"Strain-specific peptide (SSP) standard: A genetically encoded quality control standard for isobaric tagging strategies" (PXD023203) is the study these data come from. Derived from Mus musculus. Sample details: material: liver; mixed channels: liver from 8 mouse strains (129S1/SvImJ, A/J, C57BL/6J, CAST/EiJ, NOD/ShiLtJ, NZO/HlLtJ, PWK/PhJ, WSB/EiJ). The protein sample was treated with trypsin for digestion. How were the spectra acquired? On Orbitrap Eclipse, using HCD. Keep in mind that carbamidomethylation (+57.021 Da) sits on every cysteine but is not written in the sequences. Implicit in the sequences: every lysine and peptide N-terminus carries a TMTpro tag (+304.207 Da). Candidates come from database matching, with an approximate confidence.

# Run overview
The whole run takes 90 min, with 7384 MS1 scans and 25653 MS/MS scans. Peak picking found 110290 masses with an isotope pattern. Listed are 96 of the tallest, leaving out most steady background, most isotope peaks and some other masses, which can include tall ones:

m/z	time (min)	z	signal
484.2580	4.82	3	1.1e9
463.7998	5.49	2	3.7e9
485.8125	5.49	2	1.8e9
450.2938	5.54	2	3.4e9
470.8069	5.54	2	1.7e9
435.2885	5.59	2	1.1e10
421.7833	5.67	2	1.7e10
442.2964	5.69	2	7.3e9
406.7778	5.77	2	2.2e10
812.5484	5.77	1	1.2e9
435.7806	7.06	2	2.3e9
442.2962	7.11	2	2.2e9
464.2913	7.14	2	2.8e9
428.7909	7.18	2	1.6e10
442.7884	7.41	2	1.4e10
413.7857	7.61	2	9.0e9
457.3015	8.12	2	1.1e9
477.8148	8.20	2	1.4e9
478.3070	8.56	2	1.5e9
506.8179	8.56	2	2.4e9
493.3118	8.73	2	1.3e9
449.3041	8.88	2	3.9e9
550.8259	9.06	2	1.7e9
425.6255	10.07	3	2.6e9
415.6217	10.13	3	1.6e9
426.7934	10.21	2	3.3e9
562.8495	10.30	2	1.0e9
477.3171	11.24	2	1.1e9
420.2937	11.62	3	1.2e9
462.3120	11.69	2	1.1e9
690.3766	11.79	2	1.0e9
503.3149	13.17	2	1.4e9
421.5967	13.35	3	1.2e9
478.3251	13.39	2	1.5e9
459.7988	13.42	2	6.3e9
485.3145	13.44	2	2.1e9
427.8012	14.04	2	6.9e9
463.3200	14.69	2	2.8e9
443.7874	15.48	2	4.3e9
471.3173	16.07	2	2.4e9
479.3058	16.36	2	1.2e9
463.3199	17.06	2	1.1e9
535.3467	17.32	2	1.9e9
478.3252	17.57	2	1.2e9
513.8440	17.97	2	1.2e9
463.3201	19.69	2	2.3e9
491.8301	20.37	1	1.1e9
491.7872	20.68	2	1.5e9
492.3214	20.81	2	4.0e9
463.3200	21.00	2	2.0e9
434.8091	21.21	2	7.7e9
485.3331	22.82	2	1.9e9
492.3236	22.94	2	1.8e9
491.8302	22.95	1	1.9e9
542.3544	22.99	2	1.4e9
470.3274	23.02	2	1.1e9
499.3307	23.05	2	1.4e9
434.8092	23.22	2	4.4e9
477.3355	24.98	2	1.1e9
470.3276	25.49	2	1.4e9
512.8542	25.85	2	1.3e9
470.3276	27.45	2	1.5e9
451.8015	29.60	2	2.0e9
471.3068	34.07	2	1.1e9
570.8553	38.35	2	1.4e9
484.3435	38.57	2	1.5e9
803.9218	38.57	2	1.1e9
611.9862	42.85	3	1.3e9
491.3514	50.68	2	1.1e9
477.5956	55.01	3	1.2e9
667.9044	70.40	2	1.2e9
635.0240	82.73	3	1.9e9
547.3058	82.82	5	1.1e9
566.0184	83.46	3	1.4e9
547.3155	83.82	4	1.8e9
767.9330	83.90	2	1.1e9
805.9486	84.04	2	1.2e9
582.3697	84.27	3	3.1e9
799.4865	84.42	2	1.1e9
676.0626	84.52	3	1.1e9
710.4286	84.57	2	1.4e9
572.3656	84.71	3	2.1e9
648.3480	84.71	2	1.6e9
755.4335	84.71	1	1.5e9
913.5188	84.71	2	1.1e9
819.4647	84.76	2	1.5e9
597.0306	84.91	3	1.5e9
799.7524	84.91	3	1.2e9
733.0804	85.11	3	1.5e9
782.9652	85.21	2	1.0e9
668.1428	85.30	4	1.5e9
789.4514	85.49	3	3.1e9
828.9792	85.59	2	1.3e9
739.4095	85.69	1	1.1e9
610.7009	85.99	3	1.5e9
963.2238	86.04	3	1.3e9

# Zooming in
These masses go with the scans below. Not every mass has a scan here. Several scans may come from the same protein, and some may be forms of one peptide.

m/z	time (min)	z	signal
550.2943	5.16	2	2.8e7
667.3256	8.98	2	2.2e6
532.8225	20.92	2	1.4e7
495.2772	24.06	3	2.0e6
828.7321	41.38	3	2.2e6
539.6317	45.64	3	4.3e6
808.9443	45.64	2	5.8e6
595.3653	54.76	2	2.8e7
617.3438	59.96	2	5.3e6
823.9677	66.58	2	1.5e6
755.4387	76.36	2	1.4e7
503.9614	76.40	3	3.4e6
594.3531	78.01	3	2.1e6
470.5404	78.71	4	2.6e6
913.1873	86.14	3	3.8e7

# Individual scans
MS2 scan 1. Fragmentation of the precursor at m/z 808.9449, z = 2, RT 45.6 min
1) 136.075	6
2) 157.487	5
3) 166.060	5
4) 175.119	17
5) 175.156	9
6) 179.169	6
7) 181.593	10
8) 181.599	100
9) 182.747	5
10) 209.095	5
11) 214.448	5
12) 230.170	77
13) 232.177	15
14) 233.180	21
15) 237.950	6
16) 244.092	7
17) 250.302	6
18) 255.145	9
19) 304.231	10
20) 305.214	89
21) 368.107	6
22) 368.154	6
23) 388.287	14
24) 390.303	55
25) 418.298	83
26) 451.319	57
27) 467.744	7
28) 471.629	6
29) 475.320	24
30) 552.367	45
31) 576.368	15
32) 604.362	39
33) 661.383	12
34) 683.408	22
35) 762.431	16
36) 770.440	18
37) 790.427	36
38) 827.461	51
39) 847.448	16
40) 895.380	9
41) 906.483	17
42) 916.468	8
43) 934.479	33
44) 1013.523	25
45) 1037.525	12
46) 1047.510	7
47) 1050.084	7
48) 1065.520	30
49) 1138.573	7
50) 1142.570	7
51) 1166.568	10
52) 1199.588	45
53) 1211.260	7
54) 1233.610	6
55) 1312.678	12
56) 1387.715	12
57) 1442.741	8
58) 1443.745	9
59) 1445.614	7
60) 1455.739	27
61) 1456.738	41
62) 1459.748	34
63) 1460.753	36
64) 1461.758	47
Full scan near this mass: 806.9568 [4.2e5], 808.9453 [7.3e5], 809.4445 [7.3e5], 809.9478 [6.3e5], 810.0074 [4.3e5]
Call: LGEGEGSMTK (firm)
Labelled peaks:
y1: 451.319
y2: 552.367
y3: 683.408
y4: 770.440
y5: 827.461
y7: 1013.523
y8: 1142.570
y9: 1199.588
b1: 418.298
b2: 475.320
b3: 604.362
b4: 661.383
b5: 790.427
b6: 847.448
b7: 934.479
b8: 1065.520
b9: 1166.568
b7-H2O: 916.468
b8-H2O: 1047.510
a1: 390.303
a3: 576.368
a5: 762.431
a7: 906.483
a8: 1037.525
a9: 1138.573
internal GEG: 244.092
intact tag: 305.214

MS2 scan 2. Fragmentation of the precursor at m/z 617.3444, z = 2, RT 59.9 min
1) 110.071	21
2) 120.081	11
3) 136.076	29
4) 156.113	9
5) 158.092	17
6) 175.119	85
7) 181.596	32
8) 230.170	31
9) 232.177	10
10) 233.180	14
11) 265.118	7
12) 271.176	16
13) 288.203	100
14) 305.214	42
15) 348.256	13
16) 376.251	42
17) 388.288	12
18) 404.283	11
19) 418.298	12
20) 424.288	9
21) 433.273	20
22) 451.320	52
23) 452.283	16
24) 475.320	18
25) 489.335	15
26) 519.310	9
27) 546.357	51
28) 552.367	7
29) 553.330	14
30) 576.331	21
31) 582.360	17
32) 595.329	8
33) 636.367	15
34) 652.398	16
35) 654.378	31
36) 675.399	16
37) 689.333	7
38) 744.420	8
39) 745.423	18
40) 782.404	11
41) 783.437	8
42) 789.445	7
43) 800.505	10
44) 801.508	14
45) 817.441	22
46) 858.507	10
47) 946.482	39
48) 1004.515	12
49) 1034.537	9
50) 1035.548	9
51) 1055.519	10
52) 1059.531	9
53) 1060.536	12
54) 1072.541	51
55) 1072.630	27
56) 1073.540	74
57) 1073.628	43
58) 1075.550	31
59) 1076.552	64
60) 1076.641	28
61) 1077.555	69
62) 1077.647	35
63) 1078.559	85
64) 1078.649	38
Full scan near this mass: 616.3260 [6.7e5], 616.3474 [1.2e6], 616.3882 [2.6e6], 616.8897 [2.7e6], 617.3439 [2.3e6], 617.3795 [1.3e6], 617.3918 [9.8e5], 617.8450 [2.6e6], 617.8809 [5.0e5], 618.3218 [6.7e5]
Call: FTTYEIR (firm)
Labelled peaks:
y1: 175.119
y2: 288.203
y6: 782.404
b1: 452.283
b2: 553.330
b3: 654.378
b4: 817.441
b5: 946.482
y1-NH3: 158.092
y2-NH3: 271.176
b3-H2O: 636.367
a1: 424.288
a4: 789.445
immonium F: 120.081
immonium Y: 136.076
intact tag: 305.214

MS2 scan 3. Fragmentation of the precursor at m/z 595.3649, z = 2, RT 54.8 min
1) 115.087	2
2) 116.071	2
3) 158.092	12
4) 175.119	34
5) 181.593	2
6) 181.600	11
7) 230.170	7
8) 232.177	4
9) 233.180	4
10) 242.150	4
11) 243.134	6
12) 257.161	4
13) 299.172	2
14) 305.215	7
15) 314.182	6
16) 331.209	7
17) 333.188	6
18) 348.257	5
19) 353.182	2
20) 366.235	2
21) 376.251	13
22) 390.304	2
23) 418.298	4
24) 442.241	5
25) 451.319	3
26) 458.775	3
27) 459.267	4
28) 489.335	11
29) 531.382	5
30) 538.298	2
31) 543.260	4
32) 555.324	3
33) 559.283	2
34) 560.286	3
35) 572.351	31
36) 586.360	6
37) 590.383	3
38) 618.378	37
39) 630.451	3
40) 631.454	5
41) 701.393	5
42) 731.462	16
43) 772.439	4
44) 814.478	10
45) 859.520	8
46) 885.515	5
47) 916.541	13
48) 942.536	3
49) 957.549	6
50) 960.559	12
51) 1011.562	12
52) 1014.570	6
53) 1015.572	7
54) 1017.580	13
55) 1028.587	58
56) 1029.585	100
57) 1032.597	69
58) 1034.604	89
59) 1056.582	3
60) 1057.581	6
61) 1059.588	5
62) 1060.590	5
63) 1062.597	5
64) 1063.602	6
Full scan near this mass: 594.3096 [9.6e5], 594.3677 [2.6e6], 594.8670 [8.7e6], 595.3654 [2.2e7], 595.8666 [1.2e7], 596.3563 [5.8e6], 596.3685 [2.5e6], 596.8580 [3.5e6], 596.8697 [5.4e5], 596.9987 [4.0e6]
Call: ALELQGVR (firm)
Labelled peaks:
y1: 175.119
y3: 331.209
y4: 459.267
y5: 572.351
y6: 701.393
y7: 814.478
b1: 376.251
b2: 489.335
b3: 618.378
b4: 731.462
b5: 859.520
b6: 916.541
y1-NH3: 158.092
y2-NH3: 257.161
y3-NH3: 314.182
y4-NH3: 442.241
y5-NH3: 555.324
a1: 348.257
a3: 590.383
parent-H2O^2+: 586.360
internal LQG: 299.172
intact tag: 305.215

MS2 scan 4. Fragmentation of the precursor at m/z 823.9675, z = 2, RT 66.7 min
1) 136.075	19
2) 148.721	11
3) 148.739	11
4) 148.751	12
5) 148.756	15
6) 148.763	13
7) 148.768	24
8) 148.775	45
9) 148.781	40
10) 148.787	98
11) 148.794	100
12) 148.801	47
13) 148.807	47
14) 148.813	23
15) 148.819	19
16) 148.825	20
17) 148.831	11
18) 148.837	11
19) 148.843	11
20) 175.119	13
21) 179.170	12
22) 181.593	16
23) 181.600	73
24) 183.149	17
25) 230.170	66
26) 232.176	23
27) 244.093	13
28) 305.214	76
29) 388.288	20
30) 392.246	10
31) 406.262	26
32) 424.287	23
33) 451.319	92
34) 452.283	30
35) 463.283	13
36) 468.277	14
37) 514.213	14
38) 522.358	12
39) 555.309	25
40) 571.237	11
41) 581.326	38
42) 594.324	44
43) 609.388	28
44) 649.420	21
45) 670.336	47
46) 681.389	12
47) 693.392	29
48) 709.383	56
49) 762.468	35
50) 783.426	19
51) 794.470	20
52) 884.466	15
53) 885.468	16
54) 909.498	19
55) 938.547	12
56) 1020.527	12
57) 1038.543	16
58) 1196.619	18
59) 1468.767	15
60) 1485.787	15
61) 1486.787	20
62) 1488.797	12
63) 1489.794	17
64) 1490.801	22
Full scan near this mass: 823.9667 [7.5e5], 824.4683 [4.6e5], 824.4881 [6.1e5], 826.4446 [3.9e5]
Call: FEQLSESAK (firm)
Labelled peaks:
y1: 451.319
y2: 522.358
y3: 609.388
y6: 938.547
b1: 452.283
b2: 581.326
b3: 709.383
b5: 909.498
b6: 1038.543
b8: 1196.619
b6-H2O: 1020.527
a1: 424.287
a3: 681.389
intact tag: 305.214

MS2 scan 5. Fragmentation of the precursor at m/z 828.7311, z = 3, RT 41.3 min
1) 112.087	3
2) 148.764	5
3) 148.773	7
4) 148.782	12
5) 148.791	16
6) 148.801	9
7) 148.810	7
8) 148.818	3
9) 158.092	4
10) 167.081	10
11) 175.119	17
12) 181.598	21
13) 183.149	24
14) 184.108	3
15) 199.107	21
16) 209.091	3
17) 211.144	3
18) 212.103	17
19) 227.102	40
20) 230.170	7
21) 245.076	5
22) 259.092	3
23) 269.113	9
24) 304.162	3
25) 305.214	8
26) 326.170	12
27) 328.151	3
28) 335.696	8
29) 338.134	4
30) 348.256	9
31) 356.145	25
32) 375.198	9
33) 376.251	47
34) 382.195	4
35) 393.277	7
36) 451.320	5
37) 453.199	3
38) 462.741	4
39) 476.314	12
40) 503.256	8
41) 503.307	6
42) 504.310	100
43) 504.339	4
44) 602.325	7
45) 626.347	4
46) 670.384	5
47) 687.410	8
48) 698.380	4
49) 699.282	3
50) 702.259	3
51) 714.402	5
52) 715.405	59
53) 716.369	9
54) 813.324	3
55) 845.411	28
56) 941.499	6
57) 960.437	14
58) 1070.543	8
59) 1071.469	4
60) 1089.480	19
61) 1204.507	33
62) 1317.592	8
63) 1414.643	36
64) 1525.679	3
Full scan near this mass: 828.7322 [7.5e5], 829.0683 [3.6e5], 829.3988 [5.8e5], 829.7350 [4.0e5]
Call: AQPNPEEPIDEDENVQAER (firm)
Labelled peaks:
y1: 175.119
y2: 304.162
y3: 375.198
y4: 503.256
y5: 602.325
y6: 716.369
y7: 845.411
y8: 960.437
y9: 1089.480
y10: 1204.507
y11: 1317.592
y12: 1414.643
b1: 376.251
b2: 504.310
b4: 715.405
b6: 941.499
b7: 1070.543
y1-NH3: 158.092
y9-H2O: 1071.469
y13-H2O: 1525.679
b4-NH3: 698.380
a1: 348.256
a2: 476.314
a4: 687.410
internal PI-CO: 183.149
internal PN-CO: 184.108
internal PE-CO: 199.107
internal PE-H2O: 209.091
internal PI: 211.144
internal PN: 212.103
internal PE: 227.102
internal DE: 245.076
internal EE: 259.092
internal PID: 326.170
internal PEE-H2O: 338.134
internal PEE: 356.145
internal PEEP: 453.199
internal PIDEDE: 699.282
immonium R-NH3: 112.087
intact tag: 305.214

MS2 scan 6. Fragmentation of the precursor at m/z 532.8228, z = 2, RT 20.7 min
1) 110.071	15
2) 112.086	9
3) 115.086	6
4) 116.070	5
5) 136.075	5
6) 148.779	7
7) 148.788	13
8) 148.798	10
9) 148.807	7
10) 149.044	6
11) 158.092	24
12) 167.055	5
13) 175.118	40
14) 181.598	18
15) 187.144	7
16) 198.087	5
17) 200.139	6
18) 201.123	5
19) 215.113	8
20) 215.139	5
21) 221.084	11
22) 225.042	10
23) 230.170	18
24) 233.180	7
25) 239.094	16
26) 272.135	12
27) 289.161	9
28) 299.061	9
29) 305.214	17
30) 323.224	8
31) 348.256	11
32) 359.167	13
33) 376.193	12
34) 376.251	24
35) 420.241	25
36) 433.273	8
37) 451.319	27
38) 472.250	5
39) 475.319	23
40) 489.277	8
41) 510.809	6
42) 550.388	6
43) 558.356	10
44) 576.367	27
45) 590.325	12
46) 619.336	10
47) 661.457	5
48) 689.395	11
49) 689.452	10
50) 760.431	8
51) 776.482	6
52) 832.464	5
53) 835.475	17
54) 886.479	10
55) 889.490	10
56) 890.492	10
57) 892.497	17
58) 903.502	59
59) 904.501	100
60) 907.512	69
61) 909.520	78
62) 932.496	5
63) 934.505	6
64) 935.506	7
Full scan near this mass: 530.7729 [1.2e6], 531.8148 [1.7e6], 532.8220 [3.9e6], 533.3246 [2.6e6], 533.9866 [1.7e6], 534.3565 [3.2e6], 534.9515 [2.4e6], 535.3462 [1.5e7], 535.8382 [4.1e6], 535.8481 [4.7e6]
Call: AVTLSGGR (firm)
Labelled peaks:
y1: 175.118
y3: 289.161
y4: 376.193
y5: 489.277
y6: 590.325
y7: 689.395
b1: 376.251
b2: 475.319
b3: 576.367
b4: 689.452
b5: 776.482
y1-NH3: 158.092
y2-NH3: 215.113
y3-NH3: 272.135
y4-NH3: 359.167
y5-NH3: 472.250
b3-H2O: 558.356
a1: 348.256
a4: 661.457
immonium R-NH3: 112.086
intact tag: 305.214

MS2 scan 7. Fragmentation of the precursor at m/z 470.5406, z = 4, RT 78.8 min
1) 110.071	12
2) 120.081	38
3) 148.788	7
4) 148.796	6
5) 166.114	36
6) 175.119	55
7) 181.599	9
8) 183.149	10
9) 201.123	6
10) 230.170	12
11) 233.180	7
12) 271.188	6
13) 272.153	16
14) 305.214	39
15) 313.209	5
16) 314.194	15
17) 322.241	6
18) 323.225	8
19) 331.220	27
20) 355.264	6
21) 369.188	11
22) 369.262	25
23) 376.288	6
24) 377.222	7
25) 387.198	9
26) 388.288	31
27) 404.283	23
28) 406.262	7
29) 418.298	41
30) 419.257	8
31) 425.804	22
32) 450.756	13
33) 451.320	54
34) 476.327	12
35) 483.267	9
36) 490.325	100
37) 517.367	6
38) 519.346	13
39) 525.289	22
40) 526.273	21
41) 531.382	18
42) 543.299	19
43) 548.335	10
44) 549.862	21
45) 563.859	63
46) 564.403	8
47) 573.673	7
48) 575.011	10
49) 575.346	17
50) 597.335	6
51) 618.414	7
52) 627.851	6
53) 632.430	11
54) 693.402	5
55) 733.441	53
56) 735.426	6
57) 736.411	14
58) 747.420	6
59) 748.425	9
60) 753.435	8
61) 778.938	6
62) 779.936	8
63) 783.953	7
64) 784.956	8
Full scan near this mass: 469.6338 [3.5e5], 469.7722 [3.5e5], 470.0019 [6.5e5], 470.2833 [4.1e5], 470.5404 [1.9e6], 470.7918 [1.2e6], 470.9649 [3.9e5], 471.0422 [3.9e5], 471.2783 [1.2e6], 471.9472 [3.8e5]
Call: KIEFPLPDRR (firm)
Labelled peaks:
y1: 175.119
y2: 331.220
y2^2+: 166.114
y4: 543.299
y4^2+: 272.153
y6: 753.435
y6^2+: 377.222
y7^2+: 450.756
b1^2+: 369.262
b2^2+: 425.804
b3^2+: 490.325
b4^2+: 563.859
y2-H2O: 313.209
y2-NH3: 314.194
y4-H2O: 525.289
y4-NH3: 526.273
y6-H2O: 735.426
y6-NH3: 736.411
internal PDR: 369.188
immonium F: 120.081
intact tag: 305.214

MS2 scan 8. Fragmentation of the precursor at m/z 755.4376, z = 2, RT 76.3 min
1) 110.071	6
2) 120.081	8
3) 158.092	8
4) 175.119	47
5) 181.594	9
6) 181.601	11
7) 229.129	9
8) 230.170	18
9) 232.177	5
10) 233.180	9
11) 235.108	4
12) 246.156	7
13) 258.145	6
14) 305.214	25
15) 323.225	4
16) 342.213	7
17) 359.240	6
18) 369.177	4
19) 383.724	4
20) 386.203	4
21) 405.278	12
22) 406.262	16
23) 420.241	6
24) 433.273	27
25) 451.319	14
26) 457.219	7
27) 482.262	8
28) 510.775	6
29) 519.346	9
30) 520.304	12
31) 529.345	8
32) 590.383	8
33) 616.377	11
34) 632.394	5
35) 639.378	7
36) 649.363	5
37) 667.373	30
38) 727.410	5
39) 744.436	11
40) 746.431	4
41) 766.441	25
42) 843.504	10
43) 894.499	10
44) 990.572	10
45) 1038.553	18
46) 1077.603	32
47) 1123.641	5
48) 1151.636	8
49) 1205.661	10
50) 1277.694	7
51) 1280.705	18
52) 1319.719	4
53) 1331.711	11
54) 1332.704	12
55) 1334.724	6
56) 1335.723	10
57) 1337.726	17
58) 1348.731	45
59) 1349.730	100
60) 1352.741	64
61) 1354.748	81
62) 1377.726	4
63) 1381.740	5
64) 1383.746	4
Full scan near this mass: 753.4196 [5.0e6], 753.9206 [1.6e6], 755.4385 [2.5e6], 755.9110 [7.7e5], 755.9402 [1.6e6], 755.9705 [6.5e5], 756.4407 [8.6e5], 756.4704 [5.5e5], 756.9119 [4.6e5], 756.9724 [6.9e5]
Call: QSFVQSGLLAR (firm)
Labelled peaks:
y1: 175.119
y2: 246.156
y3: 359.240
y5: 529.345
y6: 616.377
y7: 744.436
y8: 843.504
y9: 990.572
y10: 1077.603
b1: 433.273
b2: 520.304
b3: 667.373
b4: 766.441
b5: 894.499
b7: 1038.553
b8: 1151.636
y1-NH3: 158.092
y2-NH3: 229.129
y3-NH3: 342.213
y7-NH3: 727.410
b3-H2O: 649.363
a1: 405.278
a3: 639.378
a8: 1123.641
parent-H2O^2+: 746.431
internal SGL: 258.145
internal QSGL: 386.203
immonium F: 120.081
intact tag: 305.214

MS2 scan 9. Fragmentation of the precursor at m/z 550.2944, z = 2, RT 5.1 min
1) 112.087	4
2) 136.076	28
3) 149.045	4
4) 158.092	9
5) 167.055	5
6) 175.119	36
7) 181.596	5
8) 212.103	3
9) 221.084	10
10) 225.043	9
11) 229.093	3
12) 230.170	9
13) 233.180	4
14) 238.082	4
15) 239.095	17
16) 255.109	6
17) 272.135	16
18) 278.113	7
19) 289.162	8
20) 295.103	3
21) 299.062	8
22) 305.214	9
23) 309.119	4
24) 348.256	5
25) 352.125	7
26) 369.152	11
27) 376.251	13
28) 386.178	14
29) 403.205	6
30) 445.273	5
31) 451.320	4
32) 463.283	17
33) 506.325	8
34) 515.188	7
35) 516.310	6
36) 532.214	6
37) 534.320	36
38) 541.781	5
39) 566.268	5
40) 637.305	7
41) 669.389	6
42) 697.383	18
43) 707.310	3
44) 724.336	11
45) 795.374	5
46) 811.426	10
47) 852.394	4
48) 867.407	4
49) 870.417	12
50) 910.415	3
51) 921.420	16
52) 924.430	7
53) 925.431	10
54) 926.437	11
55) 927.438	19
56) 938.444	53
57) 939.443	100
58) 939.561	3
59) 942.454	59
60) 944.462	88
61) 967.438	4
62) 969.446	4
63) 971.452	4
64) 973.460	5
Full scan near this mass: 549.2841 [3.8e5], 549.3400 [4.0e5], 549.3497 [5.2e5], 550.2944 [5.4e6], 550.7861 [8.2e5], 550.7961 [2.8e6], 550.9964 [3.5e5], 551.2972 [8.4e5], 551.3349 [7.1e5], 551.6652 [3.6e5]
Call: ASAYNNR (firm)
Labelled peaks:
y1: 175.119
y2: 289.162
y3: 403.205
y4: 566.268
y5: 637.305
y6: 724.336
b1: 376.251
b2: 463.283
b3: 534.320
b4: 697.383
b5: 811.426
y1-NH3: 158.092
y2-NH3: 272.135
y3-NH3: 386.178
y6-NH3: 707.310
b2-H2O: 445.273
b3-H2O: 516.310
a1: 348.256
a3: 506.325
a4: 669.389
parent-NH3^2+: 541.781
immonium R-NH3: 112.087
immonium Y: 136.076
intact tag: 305.214

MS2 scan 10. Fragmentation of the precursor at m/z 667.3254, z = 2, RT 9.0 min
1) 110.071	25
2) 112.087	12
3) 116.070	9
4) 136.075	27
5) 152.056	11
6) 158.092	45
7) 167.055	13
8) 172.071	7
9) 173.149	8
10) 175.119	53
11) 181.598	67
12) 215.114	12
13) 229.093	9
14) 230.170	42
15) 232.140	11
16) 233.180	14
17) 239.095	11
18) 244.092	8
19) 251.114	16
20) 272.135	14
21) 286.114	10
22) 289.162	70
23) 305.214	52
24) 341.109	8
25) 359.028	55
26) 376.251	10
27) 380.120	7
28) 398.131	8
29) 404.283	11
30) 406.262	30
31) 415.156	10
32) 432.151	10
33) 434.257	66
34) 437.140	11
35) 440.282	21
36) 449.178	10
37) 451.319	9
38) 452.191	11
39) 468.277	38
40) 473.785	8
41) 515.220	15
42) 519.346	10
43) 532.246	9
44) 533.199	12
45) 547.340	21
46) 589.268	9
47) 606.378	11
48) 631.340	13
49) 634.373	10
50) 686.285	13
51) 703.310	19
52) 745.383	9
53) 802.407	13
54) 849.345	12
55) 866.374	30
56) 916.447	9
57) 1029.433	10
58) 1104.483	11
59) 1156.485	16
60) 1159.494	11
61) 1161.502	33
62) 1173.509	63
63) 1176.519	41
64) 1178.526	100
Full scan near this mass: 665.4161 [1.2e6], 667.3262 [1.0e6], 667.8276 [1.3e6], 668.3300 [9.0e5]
Call: YYGGGNEGGR (firm)
Labelled peaks:
y1: 175.119
y2: 232.140
y3: 289.162
y5: 532.246
y6: 589.268
y8: 703.310
y9: 866.374
b1: 468.277
b2: 631.340
b4: 745.383
b5: 802.407
b6: 916.447
y1-NH3: 158.092
y2-NH3: 215.114
y3-NH3: 272.135
y5-NH3: 515.220
y8-NH3: 686.285
y9-NH3: 849.345
a1: 440.282
internal GGG: 172.071
internal GGN: 229.093
internal EGG: 244.092
internal GGGN: 286.114
immonium R-NH3: 112.087
immonium Y: 136.075
intact tag: 305.214

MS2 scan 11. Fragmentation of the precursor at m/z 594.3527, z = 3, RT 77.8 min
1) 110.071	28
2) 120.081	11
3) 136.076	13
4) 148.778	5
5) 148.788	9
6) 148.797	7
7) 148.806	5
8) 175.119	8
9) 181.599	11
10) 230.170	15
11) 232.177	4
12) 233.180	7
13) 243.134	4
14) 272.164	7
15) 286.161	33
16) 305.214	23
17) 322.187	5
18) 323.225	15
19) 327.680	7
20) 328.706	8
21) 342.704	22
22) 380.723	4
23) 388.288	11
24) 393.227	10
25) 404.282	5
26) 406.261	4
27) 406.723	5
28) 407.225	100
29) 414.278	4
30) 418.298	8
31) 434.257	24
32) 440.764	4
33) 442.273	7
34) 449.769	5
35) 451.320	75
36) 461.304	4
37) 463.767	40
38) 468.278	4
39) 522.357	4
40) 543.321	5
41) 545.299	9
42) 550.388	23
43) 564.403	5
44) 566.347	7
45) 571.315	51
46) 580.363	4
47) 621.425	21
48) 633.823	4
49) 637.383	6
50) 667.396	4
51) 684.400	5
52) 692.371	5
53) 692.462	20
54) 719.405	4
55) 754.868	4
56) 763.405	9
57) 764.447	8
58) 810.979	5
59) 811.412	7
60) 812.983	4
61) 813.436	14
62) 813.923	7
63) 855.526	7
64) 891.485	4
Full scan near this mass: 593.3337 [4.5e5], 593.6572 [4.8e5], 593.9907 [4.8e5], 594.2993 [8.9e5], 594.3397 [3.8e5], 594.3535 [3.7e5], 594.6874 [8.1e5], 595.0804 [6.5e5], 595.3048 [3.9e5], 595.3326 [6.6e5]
Call: EHLELYAAVK (firm)
Labelled peaks:
y1: 451.320
y2: 550.388
y3: 621.425
y4: 692.462
y5: 855.526
b1: 434.257
b2: 571.315
b2^2+: 286.161
b3: 684.400
b3^2+: 342.704
b4: 813.436
b4^2+: 407.225
b5^2+: 463.767
b6^2+: 545.299
a1: 406.261
a2: 543.321
internal LE: 243.134
immonium H: 110.071
immonium Y: 136.076
intact tag: 305.214

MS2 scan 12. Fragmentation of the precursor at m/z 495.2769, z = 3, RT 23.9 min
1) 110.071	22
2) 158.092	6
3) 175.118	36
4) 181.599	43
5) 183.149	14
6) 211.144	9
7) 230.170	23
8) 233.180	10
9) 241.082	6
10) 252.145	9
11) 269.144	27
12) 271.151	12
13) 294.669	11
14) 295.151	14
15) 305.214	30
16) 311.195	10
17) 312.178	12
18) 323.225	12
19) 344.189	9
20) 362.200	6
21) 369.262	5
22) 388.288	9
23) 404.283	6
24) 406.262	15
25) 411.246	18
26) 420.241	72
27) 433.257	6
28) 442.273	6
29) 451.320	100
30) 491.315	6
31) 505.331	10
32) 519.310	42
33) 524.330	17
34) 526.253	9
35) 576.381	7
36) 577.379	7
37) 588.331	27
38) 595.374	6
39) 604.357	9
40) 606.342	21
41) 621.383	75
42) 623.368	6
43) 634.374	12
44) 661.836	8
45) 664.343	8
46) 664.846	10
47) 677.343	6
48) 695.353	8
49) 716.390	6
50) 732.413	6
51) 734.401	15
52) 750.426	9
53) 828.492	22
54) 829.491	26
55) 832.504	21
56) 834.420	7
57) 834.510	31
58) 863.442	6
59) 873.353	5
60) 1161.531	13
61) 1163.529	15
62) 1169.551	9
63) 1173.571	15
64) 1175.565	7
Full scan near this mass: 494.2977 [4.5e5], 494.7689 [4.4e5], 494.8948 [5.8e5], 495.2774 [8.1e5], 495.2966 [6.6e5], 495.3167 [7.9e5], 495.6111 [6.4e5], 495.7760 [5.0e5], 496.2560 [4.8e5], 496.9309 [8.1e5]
Call: DVSQEPLVHR (firm)
Labelled peaks:
y1: 175.118
y2: 312.178
y3: 411.246
y4: 524.330
y5: 621.383
y5^2+: 311.195
y6: 750.426
b1: 420.241
b2: 519.310
b3: 606.342
b4: 734.401
b5: 863.442
y1-NH3: 158.092
y2-NH3: 295.151
y5-NH3: 604.357
y6-H2O: 732.413
b3-H2O: 588.331
b4-H2O: 716.390
a2: 491.315
internal PL-CO: 183.149
internal PL: 211.144
immonium H: 110.071
intact tag: 305.214

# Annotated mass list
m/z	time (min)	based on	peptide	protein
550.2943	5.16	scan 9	ASAYNNR	Ttc36
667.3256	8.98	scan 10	YYGGGNEGGR	Hnrnpl
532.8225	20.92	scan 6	AVTLSGGR	Ttc36
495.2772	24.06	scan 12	DVSQEPLVHR	Abca6
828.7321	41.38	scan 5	AQPNPEEPIDEDENVQAER	Abca6
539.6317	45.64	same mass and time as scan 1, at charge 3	LGEGEGSMTK	Snx5 (or a close relative)
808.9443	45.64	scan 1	LGEGEGSMTK	Snx5 (or a close relative)
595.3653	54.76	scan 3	ALELQGVR	Ttc36
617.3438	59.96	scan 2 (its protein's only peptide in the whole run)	FTTYEIR	Snx3 (rests on one peptide)
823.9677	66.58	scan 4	FEQLSESAK	Snx5
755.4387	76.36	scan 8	QSFVQSGLLAR	Ttc36
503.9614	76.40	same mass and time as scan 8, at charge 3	QSFVQSGLLAR	Ttc36
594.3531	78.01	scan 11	EHLELYAAVK	Abca6 (or a close relative)
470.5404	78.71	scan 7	KIEFPLPDRR	Psmc4
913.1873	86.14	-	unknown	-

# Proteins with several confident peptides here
- Scans 1 and 4: 2 peptides of Sorting nexin-5 (Snx5, Q9D8U8). These scans cover residues 109-118 and 350-358 of its 404 residues. 1 of the peptides could also come from a close relative.
- Scans 3, 6, 8 and 9: 4 peptides of Tetratricopeptide repeat protein 36 (Ttc36, Q8VBW8). These scans cover residues 50-57, 82-88, 108-115 and 121-131 of its 186 residues.
- Scans 5, 11 and 12: 3 peptides of ATP-binding cassette sub-family A member 6 (Abca6, Q8K441). These scans cover residues 1241-1259, 1380-1389 and 1523-1532 of its 1624 residues. 1 of the peptides could also come from a close relative.